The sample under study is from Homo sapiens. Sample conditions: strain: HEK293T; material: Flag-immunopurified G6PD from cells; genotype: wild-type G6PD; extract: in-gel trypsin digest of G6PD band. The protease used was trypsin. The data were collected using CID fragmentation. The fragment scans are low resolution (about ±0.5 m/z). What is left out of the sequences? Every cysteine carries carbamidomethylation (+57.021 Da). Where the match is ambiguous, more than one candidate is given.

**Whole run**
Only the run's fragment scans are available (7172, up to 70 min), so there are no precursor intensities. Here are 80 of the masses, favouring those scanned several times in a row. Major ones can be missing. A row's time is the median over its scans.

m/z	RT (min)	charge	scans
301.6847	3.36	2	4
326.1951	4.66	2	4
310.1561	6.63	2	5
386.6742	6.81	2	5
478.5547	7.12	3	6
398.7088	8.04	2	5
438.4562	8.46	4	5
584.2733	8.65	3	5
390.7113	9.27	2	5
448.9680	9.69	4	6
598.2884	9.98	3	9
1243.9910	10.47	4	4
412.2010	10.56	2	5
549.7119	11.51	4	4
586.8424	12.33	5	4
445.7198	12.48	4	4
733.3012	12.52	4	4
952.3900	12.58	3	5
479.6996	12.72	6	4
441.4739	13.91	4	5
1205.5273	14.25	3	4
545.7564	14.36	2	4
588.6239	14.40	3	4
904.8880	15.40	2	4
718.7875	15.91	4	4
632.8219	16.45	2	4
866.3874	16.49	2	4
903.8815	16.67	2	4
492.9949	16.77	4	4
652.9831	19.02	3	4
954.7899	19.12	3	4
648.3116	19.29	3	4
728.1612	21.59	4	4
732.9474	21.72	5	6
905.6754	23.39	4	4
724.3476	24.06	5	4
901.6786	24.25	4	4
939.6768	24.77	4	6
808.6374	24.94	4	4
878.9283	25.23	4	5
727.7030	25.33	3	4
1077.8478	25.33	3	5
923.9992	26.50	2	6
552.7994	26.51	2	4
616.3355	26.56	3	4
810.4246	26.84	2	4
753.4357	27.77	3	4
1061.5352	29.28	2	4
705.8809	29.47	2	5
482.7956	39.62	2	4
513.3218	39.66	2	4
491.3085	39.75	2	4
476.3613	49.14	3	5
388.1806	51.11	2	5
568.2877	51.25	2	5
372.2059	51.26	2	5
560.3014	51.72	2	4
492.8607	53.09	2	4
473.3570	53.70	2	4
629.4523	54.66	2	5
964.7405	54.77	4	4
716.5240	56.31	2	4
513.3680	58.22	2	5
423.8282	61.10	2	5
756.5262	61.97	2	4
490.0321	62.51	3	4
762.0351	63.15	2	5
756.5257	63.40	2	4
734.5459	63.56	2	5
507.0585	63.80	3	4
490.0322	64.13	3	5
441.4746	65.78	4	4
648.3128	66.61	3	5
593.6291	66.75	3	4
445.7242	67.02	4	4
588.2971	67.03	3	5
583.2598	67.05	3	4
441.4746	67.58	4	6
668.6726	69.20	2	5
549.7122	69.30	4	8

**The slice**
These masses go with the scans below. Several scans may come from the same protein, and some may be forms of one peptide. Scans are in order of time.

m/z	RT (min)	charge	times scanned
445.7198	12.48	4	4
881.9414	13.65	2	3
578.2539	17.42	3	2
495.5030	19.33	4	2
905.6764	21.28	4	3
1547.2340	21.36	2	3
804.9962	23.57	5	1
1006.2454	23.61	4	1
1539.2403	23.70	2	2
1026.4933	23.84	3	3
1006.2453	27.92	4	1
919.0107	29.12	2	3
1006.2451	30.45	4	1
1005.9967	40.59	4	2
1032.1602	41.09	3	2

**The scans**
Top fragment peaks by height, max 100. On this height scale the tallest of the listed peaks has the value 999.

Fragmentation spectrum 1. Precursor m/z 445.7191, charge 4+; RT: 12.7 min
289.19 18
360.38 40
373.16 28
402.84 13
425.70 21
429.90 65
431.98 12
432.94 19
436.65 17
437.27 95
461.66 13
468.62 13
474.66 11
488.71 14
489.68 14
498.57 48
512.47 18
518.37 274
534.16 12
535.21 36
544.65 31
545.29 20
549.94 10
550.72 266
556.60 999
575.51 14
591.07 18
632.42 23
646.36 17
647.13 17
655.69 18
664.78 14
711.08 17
Best match: LNSHM[+15.9949]N[+0.9840]ALHLGSQANR
Estimated confidence: moderate, 65%
Other possibilities: LN[+0.9840]SHM[+15.9949]NALHLGSQANR - very weak, 25%; another sequence or form - very weak, 10%
The doubt is over which residue is modified.
Ions assigned (top candidate): 360.38 y3+ | 498.57 y9++ | 518.37 b9++ | 550.72 y15-H2O+++ or y15-NH3+++ | 556.60 y15+++ | 632.42 y6+

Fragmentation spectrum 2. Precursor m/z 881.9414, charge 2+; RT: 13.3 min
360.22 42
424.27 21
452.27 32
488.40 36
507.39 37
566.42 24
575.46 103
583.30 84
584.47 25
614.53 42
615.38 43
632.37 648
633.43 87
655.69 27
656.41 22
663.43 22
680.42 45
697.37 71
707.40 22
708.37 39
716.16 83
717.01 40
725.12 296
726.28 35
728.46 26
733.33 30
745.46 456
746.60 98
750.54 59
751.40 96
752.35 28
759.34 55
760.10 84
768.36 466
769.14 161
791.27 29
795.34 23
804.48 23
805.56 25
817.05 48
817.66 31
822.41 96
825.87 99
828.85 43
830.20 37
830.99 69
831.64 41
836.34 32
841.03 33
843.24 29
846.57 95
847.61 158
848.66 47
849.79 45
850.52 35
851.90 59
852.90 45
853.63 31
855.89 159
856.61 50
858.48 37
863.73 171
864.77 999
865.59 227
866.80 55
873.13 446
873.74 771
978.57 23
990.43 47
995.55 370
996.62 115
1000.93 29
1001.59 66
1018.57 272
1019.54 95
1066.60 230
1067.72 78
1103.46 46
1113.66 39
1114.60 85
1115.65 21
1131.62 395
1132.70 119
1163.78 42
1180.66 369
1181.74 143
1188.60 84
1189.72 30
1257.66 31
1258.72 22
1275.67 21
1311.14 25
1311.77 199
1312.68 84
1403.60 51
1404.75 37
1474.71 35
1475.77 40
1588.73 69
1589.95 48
Best match: LNSHMNALHLGSQANR
Estimated confidence: very strong, 99%
Other possibilities: nothing close
Ions assigned: 360.22 y3+ | 424.27 a4+ | 452.27 b4+ | 488.40 y4+ | 575.46 y5+ | 583.30 b5+ | 584.47 b5+ isotope | 615.38 y6-NH3+ | 632.37 y6+ | 633.43 y6+ isotope | 656.41 y12++ | 680.42 b6-NH3+ | 697.37 b6+ | 716.16 y13-H2O++ | 725.12 y13++ | 728.46 y7-NH3+ | 745.46 y7+ | 746.60 y7+ isotope | 751.40 b7-NH3+ | 752.35 b7-NH3+ isotope | 768.36 b7+ | 873.13 parent-H2O++ | 978.57 y9-NH3+ | 995.55 y9+ | 996.62 y9+ isotope | 1001.59 b9-NH3+ | 1018.57 b9+ | 1019.54 b9+ isotope | 1066.60 y10+ | 1067.72 y10+ isotope | 1113.66 b10-H2O+ | 1114.60 b10-NH3+ | 1115.65 b10-NH3+ isotope | 1131.62 b10+ | 1132.70 b10+ isotope | 1180.66 y11+ | 1181.74 y11+ isotope | 1188.60 b11+ | 1189.72 b11+ isotope | 1257.66 b12-H2O+ | 1275.67 b12+ | 1311.77 y12+ | 1312.68 y12+ isotope | 1474.71 b14+ | 1475.77 b14+ isotope | 1588.73 b15+

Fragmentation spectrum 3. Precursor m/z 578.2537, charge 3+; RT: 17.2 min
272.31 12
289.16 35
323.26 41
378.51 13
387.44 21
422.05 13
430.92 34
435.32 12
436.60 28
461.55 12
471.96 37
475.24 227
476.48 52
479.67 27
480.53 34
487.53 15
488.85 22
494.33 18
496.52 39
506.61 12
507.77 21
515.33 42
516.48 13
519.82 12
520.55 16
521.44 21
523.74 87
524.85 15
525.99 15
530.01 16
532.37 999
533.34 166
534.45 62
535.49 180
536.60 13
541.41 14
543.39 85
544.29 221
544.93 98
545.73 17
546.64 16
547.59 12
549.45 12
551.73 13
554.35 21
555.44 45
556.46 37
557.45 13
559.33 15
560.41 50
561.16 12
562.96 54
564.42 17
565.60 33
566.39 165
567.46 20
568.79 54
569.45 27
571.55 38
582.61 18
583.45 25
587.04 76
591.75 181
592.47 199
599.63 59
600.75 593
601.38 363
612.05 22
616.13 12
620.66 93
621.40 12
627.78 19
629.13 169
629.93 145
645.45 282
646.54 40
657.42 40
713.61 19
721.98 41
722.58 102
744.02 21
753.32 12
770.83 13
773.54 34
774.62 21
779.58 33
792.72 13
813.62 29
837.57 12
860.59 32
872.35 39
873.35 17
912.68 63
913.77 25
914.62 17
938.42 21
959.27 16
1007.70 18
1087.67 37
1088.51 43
Best match: NIHESCMSQ[+0.9840]IGWNR
Estimated confidence: moderate, 70%
Other possibilities: N[+0.9840]IHESCMSQIGWNR - very weak, 15%; another sequence or form - very weak, 15%
The doubt is over which residue is modified.
Ions assigned (top candidate): 289.16 y2+ | 475.24 y3+ | 515.33 y4-NH3+ | 516.48 y4-NH3+ isotope | 532.37 y4+ | 533.34 y4+ isotope | 544.93 b9++ | 592.47 b10-H2O++ | 601.38 b10++ | 620.66 y10++ | 645.45 y5+ | 646.54 y5+ isotope | 872.35 b7+ | 873.35 b7+ isotope | 1088.51 b9+

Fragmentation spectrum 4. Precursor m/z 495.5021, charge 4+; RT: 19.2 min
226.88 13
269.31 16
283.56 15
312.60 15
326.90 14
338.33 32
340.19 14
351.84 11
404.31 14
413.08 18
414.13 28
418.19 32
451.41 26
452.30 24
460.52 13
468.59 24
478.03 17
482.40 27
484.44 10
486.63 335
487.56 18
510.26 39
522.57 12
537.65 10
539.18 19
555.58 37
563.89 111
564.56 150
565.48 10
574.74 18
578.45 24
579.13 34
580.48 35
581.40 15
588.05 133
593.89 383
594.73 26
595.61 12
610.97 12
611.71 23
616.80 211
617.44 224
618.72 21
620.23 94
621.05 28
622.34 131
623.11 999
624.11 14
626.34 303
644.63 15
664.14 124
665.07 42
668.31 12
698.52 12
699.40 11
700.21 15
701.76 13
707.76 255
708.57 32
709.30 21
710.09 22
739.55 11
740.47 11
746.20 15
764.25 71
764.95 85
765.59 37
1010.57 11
Best match: LSNHISSLFREDQ[+0.9840]IYR
Estimated confidence: moderate, 75%
Other possibilities: another sequence or form - very weak, 25%
Ions assigned: 338.33 y2+ | 451.41 y3+ | 564.56 y8++ | 578.45 b10++ | 580.48 y4+ | 581.40 y4+ isotope | 593.89 y14+++ | 616.80 y15-H2O+++ | 623.11 y15+++ | 664.14 y10++ | 707.76 y11++

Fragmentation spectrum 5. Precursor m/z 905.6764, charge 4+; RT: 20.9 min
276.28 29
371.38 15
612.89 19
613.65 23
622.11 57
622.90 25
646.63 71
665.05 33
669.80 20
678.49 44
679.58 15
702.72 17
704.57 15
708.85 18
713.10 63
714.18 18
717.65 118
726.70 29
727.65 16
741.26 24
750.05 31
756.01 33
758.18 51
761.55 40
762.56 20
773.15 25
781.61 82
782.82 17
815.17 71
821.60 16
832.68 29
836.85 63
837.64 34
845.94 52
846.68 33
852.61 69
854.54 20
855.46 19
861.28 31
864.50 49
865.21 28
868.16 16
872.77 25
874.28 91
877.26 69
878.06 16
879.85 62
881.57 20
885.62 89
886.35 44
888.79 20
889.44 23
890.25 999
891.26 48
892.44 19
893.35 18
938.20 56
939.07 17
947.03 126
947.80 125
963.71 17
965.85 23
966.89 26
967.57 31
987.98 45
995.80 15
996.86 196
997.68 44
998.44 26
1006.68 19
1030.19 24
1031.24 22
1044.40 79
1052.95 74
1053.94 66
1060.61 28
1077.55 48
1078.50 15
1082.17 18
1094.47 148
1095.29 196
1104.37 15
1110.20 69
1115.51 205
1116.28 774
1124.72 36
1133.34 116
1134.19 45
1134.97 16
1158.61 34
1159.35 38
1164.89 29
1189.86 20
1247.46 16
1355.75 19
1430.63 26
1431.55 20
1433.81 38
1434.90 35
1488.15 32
Best match: DVM[+15.9949]QNHLLQM[+15.9949]LCLVAMEKPASTNSDDVRDEK
Estimated confidence: very strong, 98%
Other possibilities: nothing close
Ions assigned: 276.28 y2+ | 717.65 y13++ | 741.26 b6+ | 761.55 y6+ | 762.56 y6+ isotope | 781.61 y14++ | 845.94 y15++ | 854.54 b7+ | 947.03 y17++ | 967.57 b8+ | 996.86 y18++ | 1030.19 b17++ | 1052.95 y19++ | 1094.47 b18++ | 1095.29 b9+ | 1115.51 b29+++ | 1133.34 y20++ | 1433.81 y13+ | 1434.90 y13+ isotope

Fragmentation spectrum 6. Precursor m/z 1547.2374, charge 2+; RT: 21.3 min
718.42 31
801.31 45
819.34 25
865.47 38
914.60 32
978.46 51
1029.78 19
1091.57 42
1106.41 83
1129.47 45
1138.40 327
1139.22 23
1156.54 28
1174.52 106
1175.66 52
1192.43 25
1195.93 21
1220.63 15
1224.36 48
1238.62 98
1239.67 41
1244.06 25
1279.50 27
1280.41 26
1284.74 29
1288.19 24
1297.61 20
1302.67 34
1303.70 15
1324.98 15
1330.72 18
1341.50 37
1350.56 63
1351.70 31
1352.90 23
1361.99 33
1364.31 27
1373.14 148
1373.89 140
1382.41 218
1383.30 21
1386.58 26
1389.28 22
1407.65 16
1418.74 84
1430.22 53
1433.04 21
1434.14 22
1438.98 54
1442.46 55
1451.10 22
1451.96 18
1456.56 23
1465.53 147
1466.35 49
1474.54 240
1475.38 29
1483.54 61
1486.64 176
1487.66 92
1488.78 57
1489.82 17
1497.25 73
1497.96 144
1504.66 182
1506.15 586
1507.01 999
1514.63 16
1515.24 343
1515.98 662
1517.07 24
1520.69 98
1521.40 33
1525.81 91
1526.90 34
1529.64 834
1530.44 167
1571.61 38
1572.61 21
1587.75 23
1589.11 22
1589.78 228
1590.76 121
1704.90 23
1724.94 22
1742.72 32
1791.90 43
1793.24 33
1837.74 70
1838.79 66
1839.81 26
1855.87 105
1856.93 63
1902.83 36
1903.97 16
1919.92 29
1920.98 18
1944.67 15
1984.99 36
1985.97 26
Best match: EELFQGDAFHQSDTHIFIIM[+15.9949]GASGDLAK
Estimated confidence: very strong, 99%
Other possibilities: nothing close
Ions assigned: 718.42 y8+ | 801.31 b7-H2O+ | 819.34 b7+ | 865.47 y9+ | 978.46 y10+ | 1091.57 y11+ | 1138.40 y21++ | 1156.54 b10-H2O+ | 1174.52 b10+ | 1175.66 b10+ isotope | 1220.63 y12-H2O+ | 1238.62 y12+ | 1239.67 y12+ isotope | 1288.19 y24++ | 1302.67 b11+ | 1303.70 b11+ isotope | 1351.70 y13+ | 1373.14 b25-H2O++ | 1382.41 b25++ | 1486.64 b13-H2O+ | 1504.66 b13+ | 1587.75 b14-H2O+ | 1589.78 y15+ | 1590.76 y15+ isotope | 1704.90 y16+ | 1742.72 b15+ | 1791.90 y17+ | 1837.74 b16-H2O+ | 1855.87 b16+ | 1856.93 b16+ isotope | 1902.83 y18-NH3+ | 1903.97 y18-NH3+ isotope | 1919.92 y18+ | 1920.98 y18+ isotope

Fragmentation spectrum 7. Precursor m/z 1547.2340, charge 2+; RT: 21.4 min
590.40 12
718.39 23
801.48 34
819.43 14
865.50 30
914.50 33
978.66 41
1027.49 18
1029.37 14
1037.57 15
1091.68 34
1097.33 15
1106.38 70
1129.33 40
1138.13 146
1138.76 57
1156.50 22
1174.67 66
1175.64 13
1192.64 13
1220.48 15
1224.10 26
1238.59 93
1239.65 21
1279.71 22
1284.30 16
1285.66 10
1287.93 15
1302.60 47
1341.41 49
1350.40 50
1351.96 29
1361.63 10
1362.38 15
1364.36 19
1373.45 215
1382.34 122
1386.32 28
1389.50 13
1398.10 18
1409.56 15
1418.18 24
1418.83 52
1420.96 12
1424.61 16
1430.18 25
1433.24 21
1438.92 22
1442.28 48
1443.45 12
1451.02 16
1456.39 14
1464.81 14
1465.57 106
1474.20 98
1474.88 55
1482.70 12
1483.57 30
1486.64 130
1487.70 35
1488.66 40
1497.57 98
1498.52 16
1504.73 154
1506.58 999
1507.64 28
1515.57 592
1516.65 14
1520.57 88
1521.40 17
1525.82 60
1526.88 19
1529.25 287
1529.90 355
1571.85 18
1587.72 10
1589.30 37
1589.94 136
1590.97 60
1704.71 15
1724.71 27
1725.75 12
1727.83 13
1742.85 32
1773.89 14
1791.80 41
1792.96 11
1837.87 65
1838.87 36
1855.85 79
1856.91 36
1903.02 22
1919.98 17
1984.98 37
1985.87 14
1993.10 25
Same precursor as scan 6 and at about the same time. Recurring here: that scan's y8+, y9+, y10+, y11+, y12+, y13+, y15+ and y21++.
Best match: EELFQGDAFHQSDTHIFIIM[+15.9949]GASGDLAK
Estimated confidence: very strong, 99%
Other possibilities: nothing close
Ions assigned: 718.39 y8+ | 801.48 b7-H2O+ | 865.50 y9+ | 978.66 y10+ | 1091.68 y11+ | 1138.13 y21++ | 1156.50 b10-H2O+ | 1174.67 b10+ | 1175.64 b10+ isotope | 1224.10 y23++ | 1238.59 y12+ | 1239.65 y12+ isotope | 1302.60 b11+ | 1351.96 y13+ | 1373.45 b25-H2O++ | 1382.34 b25++ | 1418.18 y26++ | 1486.64 b13-H2O+ | 1504.73 b13+ | 1589.94 y15+ | 1590.97 y15+ isotope | 1724.71 b15-H2O+ | 1742.85 b15+ | 1837.87 b16-H2O+ | 1855.85 b16+ | 1856.91 b16+ isotope | 1903.02 y18-NH3+ | 1984.98 b17-H2O+

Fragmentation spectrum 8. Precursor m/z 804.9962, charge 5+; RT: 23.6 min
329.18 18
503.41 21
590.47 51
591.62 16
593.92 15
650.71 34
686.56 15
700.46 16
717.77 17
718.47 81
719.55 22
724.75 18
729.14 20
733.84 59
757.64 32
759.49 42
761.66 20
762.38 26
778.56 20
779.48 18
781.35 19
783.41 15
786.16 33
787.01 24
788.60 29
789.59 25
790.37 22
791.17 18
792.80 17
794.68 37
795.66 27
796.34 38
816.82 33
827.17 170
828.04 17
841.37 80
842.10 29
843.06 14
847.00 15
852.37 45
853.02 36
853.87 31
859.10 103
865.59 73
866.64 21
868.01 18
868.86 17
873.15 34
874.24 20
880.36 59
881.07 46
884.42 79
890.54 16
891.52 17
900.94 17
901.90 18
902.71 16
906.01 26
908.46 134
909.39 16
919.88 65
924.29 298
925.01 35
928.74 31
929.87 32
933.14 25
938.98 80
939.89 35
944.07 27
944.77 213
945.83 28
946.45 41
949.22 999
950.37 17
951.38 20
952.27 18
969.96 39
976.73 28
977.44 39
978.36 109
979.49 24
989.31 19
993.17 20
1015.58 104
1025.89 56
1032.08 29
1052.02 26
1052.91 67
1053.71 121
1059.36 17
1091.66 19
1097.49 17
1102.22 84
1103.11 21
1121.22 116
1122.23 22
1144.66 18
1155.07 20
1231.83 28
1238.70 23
Against scan 6, this peptide measures about 927.48 Da heavier. Recurring here: scan 6's y8+, y9+, y10+ and y12+.
Best match: TQVCGILREELFQGDAFHQSDTHIFIIM[+15.9949]GASGDLAK
Estimated confidence: very strong, 99%
Other possibilities: nothing close
Ions assigned: 503.41 y5+ | 590.47 y6+ | 591.62 y6+ isotope | 718.47 y8+ | 719.55 y8+ isotope | 865.59 y9+ | 866.64 y9+ isotope | 908.46 y25+++ | 978.36 y10+ | 979.49 y10+ isotope | 1015.58 b26+++ | 1102.22 b28+++ | 1121.22 b29+++ | 1238.70 y12+

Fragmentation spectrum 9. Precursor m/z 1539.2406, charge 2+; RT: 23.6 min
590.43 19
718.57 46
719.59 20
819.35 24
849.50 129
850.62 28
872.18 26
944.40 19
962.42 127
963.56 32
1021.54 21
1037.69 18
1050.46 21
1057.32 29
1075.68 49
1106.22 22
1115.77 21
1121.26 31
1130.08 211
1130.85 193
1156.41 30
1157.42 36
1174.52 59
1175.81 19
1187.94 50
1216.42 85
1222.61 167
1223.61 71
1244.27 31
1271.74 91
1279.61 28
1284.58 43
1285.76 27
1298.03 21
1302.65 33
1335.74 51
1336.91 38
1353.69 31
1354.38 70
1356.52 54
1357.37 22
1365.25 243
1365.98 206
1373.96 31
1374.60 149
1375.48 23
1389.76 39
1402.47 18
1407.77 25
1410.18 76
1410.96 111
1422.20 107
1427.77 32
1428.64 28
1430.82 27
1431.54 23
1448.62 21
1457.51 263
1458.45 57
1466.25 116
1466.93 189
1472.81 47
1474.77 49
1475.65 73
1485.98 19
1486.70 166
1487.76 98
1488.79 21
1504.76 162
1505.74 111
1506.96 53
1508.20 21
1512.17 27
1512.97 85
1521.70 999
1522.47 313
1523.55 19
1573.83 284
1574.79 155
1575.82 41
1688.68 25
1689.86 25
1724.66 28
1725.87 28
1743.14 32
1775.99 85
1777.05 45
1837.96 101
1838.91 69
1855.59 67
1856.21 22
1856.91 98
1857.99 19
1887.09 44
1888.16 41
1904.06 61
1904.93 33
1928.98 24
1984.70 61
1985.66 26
Against scan 7, this peptide measures about 15.99 Da lighter. The peaks in common include that scan's b10+, b11+ and b13+. Shifted by that mass: that scan's y9+ to 849.50, y10+ to 962.42, y11+ to 1075.68, y12+ to 1222.61, y13+ to 1335.74.
Best match: EELFQGDAFHQSDTHIFIIMGASGDLAK
Estimated confidence: very strong, 99%
Other possibilities: nothing close
Ions assigned: 590.43 y6+ | 819.35 b7+ | 849.50 y9+ | 850.62 y9+ isotope | 962.42 y10+ | 963.56 y10+ isotope | 1075.68 y11+ | 1130.08 y21++ | 1156.41 b10-H2O+ | 1157.42 b10-NH3+ | 1174.52 b10+ | 1216.42 y23++ | 1222.61 y12+ | 1223.61 y12+ isotope | 1284.58 b11-H2O+ | 1285.76 b11-H2O+ isotope | 1302.65 b11+ | 1335.74 y13+ | 1336.91 y13+ isotope | 1353.69 y25++ | 1389.76 b12+ | 1410.18 y26++ | 1472.81 y14+ | 1474.77 y27++ | 1486.70 b13-H2O+ | 1487.76 b13-H2O+ isotope | 1504.76 b13+ | 1505.74 b13+ isotope | 1573.83 y15+ | 1574.79 y15+ isotope | 1724.66 b15-H2O+ | 1775.99 y17+ | 1777.05 y17+ isotope | 1837.96 b16-H2O+ | 1904.06 y18+ | 1904.93 y18+ isotope

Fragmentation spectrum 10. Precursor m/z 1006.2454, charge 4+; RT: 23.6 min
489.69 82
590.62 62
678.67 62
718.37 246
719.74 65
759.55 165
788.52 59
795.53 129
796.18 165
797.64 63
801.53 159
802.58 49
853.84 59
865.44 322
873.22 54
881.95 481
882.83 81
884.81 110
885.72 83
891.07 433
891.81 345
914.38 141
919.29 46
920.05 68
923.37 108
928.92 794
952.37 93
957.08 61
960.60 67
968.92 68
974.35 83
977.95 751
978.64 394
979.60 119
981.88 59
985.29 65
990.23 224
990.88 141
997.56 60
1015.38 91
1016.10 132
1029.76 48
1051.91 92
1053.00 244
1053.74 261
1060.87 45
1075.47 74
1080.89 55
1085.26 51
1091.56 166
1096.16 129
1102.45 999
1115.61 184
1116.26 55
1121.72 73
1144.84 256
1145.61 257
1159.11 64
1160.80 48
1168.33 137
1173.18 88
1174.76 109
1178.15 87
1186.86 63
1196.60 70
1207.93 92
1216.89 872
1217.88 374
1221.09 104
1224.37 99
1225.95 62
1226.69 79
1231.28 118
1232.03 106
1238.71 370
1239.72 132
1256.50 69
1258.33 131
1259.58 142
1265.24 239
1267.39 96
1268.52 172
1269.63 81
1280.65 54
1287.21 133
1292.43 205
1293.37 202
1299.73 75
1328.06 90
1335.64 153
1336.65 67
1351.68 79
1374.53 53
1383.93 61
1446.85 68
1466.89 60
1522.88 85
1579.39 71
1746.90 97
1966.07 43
Best match: TQVCGILREELFQGDAFHQSDTHIFIIM[+15.9949]GASGDLAK via the M+1 peak
Estimated confidence: strong, 90%
Other possibilities: nothing close
Ions assigned: 718.37 y8+ | 795.53 y15++ | 797.64 y22+++ | 865.44 y9+ | 891.07 b23+++ | 928.92 b24+++ | 977.95 b25+++ | 978.64 y10+ | 979.60 y10+ isotope | 1015.38 b26+++ | 1051.91 b18++ | 1053.00 b27+++ | 1091.56 y11+ | 1102.45 y20++ | 1115.61 b19++ | 1121.72 y30+++ | 1144.84 b30+++ | 1159.11 b20++ | 1216.89 b21++ | 1224.37 y23++ | 1231.28 b33+++ | 1232.03 y33+++ | 1238.71 y12+ | 1239.72 y12+ isotope | 1258.33 b22-H2O++ | 1267.39 b22++ | 1292.43 b35+++ | 1299.73 b11+ | 1335.64 b23++ | 1351.68 y13+ | 1446.85 b12+ | 1746.90 b15+

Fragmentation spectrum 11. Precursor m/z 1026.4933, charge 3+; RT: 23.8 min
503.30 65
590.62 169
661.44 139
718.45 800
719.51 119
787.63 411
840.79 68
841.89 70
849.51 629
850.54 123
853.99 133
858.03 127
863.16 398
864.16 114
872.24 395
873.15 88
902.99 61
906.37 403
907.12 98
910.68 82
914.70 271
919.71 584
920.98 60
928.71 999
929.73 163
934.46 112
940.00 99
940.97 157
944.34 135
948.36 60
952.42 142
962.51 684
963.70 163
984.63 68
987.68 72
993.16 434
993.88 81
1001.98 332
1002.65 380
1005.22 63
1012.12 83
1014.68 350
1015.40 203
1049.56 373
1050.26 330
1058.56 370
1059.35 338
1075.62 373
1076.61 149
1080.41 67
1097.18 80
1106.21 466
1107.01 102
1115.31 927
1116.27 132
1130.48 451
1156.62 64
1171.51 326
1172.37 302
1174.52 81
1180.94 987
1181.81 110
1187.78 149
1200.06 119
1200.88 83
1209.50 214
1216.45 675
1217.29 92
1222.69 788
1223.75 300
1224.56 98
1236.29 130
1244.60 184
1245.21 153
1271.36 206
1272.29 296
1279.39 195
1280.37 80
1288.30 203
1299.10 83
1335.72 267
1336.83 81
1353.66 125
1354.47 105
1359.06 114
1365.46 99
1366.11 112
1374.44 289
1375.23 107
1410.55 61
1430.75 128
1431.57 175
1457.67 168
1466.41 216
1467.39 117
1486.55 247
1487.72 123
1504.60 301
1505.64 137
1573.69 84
Same neutral mass as scan 9, in a different charge state and at about the same time. Shared peaks include scan 9's y10+, y11+, y12+, y13+, y21++, y23++, y25++ and y26++.
Best match: EELFQGDAFHQSDTHIFIIMGASGDLAK
Estimated confidence: very strong, 99%
Other possibilities: nothing close
Ions assigned: 503.30 y5+ | 661.44 y7+ | 718.45 y8+ | 719.51 y8+ isotope | 787.63 y15++ | 849.51 y9+ | 850.54 y9+ isotope | 872.24 b15++ | 902.99 y25+++ | 928.71 b16++ | 952.42 y18++ | 962.51 y10+ | 963.70 y10+ isotope | 993.16 b17-H2O++ | 1001.98 b17++ | 1049.56 b18-H2O++ | 1058.56 b18++ | 1075.62 y11+ | 1076.61 y11+ isotope | 1106.21 b19-H2O++ | 1115.31 b19++ | 1130.48 y21++ | 1156.62 b10-H2O+ | 1174.52 b10+ | 1180.94 b20++ | 1187.78 y22++ | 1200.06 b21-H2O++ | 1216.45 y23++ | 1222.69 y12+ | 1223.75 y12+ isotope | 1244.60 b22++ | 1288.30 b23++ | 1335.72 y13+ | 1336.83 y13+ isotope | 1353.66 y25++ | 1374.44 b25++ | 1410.55 y26++ | 1430.75 b26++ | 1466.41 b27++ | 1504.60 b13+ | 1505.64 b13+ isotope

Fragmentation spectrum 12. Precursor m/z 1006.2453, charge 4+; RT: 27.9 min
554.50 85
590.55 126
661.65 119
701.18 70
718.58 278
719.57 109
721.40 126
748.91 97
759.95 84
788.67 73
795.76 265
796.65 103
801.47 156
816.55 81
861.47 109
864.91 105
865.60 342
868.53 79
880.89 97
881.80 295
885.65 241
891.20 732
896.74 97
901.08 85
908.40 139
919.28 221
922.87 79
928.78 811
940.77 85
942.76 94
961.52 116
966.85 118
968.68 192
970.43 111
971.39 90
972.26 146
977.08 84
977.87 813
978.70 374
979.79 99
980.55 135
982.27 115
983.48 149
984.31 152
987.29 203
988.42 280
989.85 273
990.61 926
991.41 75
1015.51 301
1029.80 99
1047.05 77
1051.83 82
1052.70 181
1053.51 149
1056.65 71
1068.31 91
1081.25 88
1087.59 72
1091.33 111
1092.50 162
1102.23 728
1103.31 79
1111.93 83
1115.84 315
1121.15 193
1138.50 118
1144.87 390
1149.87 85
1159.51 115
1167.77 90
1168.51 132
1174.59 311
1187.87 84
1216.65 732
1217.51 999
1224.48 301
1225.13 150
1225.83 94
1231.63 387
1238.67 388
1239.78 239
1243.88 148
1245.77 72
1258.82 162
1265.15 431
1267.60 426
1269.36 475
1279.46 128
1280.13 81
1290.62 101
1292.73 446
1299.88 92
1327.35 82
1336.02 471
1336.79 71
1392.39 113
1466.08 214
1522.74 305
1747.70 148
Best match: TQVCGILREELFQGDAFHQSDTHIFIIM[+15.9949]GASGDLAK via the M+1 peak
Estimated confidence: very weak, 30%
Other possibilities: TQVCGILREELFQ[+0.9840]GDAFHQSDTHIFIIM[+15.9949]GASGDLAK - very weak, 25%; TQ[+0.9840]VCGILREELFQGDAFHQSDTHIFIIM[+15.9949]GASGDLAK - very weak, 15%; TQVCGILREELFQGDAFHQ[+0.9840]SDTHIFIIM[+15.9949]GASGDLAK - very weak, 10%; another sequence or form - very weak, 20%
Ions assigned (top candidate): 590.55 y6+ | 661.65 y7+ | 718.58 y8+ | 719.57 y8+ isotope | 795.76 y15++ | 816.55 b14++ or y23+++ | 865.60 y9+ | 891.20 b23+++ | 896.74 y17++ | 928.78 b8+ or b24+++ | 977.87 b25+++ | 978.70 y10+ | 979.79 y10+ isotope | 1015.51 b26+++ | 1051.83 b18++ | 1102.23 b28+++ or y20++ | 1115.84 b19++ | 1138.50 y21++ | 1144.87 b30+++ | 1159.51 b20++ or y31+++ | 1216.65 b21++ | 1224.48 y23++ | 1238.67 y12+ | 1239.78 y12+ isotope | 1292.73 b35+++ | 1299.88 b11+ | 1336.02 b23++ | 1392.39 b24++ | 1466.08 b25++ | 1522.74 b26++

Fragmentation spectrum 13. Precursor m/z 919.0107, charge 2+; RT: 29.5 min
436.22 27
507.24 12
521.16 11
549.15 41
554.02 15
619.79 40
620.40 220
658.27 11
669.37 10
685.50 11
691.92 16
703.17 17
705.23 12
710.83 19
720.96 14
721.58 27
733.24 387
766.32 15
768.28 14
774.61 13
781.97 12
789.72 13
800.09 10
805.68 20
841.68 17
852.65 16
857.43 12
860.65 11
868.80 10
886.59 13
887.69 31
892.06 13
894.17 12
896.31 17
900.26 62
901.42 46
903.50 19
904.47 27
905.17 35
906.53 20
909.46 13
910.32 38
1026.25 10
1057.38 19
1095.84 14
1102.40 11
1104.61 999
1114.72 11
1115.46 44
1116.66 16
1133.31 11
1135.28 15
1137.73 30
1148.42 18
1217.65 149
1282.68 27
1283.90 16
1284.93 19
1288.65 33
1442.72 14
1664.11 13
Best match: LPPQAFNHIAKLCSLK
Estimated confidence: strong, 90%
Other possibilities: nothing close
Ions assigned: 436.22 b4+ | 620.40 y5+ | 1217.65 b11+

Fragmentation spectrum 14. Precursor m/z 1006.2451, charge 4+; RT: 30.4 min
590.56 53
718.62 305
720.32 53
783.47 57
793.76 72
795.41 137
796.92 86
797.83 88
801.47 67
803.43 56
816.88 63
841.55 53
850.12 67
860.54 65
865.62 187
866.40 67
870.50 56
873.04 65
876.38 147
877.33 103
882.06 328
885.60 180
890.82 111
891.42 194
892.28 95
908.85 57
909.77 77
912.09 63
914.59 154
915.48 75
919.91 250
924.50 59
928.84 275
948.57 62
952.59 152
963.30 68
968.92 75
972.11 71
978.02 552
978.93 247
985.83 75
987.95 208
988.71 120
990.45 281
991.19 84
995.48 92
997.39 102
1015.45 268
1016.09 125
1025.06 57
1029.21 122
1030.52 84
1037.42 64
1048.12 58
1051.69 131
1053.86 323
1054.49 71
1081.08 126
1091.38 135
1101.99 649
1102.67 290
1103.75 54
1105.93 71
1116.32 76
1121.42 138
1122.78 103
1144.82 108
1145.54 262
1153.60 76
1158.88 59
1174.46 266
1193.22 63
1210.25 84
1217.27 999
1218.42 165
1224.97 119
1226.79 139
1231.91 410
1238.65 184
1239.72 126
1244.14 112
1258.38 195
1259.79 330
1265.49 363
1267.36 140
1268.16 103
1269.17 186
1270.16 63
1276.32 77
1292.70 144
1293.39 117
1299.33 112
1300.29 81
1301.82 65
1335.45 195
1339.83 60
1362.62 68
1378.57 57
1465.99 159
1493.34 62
Best match: TQVCGILREELFQGDAFHQSDTHIFIIM[+15.9949]GASGDLAK via the M+1 peak
Estimated confidence: strong, 90%
Other possibilities: nothing close
Ions assigned: 590.56 y6+ | 718.62 y8+ | 797.83 y22+++ | 865.62 y9+ | 909.77 b16++ | 928.84 b8+ or b24+++ | 1029.21 y19++ | 1051.69 b18++ | 1102.67 y20++ | 1231.91 y33+++ | 1238.65 y12+ | 1239.72 y12+ isotope | 1267.36 b22++ | 1292.70 b35+++ | 1465.99 b25++

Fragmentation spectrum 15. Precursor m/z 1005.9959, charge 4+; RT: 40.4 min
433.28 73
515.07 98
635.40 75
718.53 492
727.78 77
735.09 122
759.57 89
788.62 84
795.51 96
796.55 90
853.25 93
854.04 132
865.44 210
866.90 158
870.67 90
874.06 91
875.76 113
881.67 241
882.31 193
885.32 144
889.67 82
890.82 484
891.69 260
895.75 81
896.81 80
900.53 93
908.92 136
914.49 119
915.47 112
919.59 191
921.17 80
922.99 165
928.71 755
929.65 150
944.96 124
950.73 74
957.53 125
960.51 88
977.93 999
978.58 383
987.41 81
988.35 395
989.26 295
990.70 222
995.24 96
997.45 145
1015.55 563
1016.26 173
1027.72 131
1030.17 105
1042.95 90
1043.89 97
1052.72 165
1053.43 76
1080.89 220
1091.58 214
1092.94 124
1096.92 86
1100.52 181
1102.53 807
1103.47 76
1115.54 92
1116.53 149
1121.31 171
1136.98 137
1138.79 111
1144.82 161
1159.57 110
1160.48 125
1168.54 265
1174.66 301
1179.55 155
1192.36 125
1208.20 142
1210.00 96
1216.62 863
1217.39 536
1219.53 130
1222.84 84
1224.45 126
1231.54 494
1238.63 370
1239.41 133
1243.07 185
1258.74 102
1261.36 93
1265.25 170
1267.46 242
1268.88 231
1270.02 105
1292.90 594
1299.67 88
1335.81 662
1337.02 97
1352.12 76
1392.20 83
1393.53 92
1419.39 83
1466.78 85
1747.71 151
The same neutral mass as scan 8, in a different charge state, but 17 min later. The peaks in common include scan 8's b26+++, y8+, y9+, y10+ and y12+.
Best match: TQVCGILREELFQGDAFHQSDTHIFIIM[+15.9949]GASGDLAK
Estimated confidence: very strong, 99%
Other possibilities: nothing close
Ions assigned: 433.28 y9++ | 718.53 y8+ | 795.51 y15++ | 865.44 y9+ | 874.06 b15++ | 890.82 b23+++ | 928.71 b8+ or b24+++ | 960.51 y18++ or y10-H2O+ | 977.93 b25+++ | 978.58 y10+ | 1015.55 b26+++ | 1091.58 y11+ | 1102.53 y20++ | 1168.54 b10-H2O+ | 1216.62 b21++ | 1224.45 y23++ | 1238.63 y12+ | 1267.46 b22++ | 1299.67 b11+ | 1335.81 b23++ | 1392.20 b24++

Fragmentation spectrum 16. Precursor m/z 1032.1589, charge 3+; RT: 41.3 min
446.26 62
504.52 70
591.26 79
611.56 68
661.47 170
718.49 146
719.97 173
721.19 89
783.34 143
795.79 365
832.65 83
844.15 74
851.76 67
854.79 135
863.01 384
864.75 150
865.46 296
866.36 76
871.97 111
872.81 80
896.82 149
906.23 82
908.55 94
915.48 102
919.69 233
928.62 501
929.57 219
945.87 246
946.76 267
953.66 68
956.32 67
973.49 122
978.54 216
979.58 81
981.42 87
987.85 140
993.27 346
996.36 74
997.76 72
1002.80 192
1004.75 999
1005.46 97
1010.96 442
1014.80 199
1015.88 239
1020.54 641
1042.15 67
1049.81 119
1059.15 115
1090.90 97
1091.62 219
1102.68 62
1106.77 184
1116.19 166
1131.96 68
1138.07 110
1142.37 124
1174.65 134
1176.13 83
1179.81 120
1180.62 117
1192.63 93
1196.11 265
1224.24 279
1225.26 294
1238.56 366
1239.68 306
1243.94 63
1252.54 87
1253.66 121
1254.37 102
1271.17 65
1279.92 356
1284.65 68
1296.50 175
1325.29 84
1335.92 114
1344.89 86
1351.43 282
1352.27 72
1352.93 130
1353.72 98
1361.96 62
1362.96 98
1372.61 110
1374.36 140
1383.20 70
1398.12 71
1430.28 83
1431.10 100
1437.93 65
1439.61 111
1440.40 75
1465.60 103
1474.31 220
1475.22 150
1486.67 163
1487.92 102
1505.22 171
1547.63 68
Best match: EELFQGDAFHQSDTHIFIIM[+15.9949]GASGDLAK via the M+1 peak
Estimated confidence: strong, 90%
Other possibilities: nothing close
Ions assigned: 446.26 y4+ | 661.47 y7+ | 718.49 y8+ | 795.79 y15++ | 844.15 y16-H2O++ | 863.01 b15-H2O++ | 865.46 y9+ | 866.36 y9+ isotope | 871.97 b15++ | 896.82 y17++ | 928.62 b16++ | 978.54 y10+ | 979.58 y10+ isotope | 993.27 b17-H2O++ | 1091.62 y11+ | 1102.68 y20++ | 1138.07 y21++ | 1174.65 b10+ | 1224.24 y23++ | 1238.56 y12+ | 1239.68 y12+ isotope | 1252.54 b22++ | 1284.65 b11-H2O+ | 1361.96 y25++ | 1372.61 b12-NH3+ | 1486.67 b13-H2O+

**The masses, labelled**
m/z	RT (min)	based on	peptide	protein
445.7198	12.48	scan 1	LNSHM[+15.9949]N[+0.9840]ALHLGSQANR (site uncertain)	G6PD
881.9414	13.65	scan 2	LNSHMNALHLGSQANR	G6PD
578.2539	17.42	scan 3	NIHESCMSQ[+0.9840]IGWNR (site uncertain)	G6PD
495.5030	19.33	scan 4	LSNHISSLFREDQ[+0.9840]IYR (uncertain)	G6PD, if the peptide is right
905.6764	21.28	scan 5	DVM[+15.9949]QNHLLQM[+15.9949]LCLVAMEKPASTNSDDVRDEK	G6PD
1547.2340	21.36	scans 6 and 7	EELFQGDAFHQSDTHIFIIM[+15.9949]GASGDLAK	G6PD
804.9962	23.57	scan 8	TQVCGILREELFQGDAFHQSDTHIFIIM[+15.9949]GASGDLAK	G6PD
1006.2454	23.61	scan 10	TQVCGILREELFQGDAFHQSDTHIFIIM[+15.9949]GASGDLAK via the M+1 peak	G6PD
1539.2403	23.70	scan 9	EELFQGDAFHQSDTHIFIIMGASGDLAK	G6PD
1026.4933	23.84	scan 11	EELFQGDAFHQSDTHIFIIMGASGDLAK	G6PD
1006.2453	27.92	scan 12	TQVCGILREELFQGDAFHQSDTHIFIIM[+15.9949]GASGDLAK via the M+1 peak (only a guess)	G6PD, if the peptide is right
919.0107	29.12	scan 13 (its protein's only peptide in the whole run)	LPPQAFNHIAKLCSLK	FBXL4 (rests on one peptide)
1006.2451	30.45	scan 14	TQVCGILREELFQGDAFHQSDTHIFIIM[+15.9949]GASGDLAK via the M+1 peak	G6PD
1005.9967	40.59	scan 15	TQVCGILREELFQGDAFHQSDTHIFIIM[+15.9949]GASGDLAK	G6PD
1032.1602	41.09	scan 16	EELFQGDAFHQSDTHIFIIM[+15.9949]GASGDLAK via the M+1 peak	G6PD

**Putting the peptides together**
- Scans 1, 2, 3, 5, 6, 7, 8, 9, 10, 11, 14, 15 and 16: 5 peptides of Glucose-6-phosphate 1-dehydrogenase (G6PD, P11413). These scans cover residues 10-45, 121-136, 153-166 and 258-288 of its 515 residues. Scans 4 and 12 may belong here too.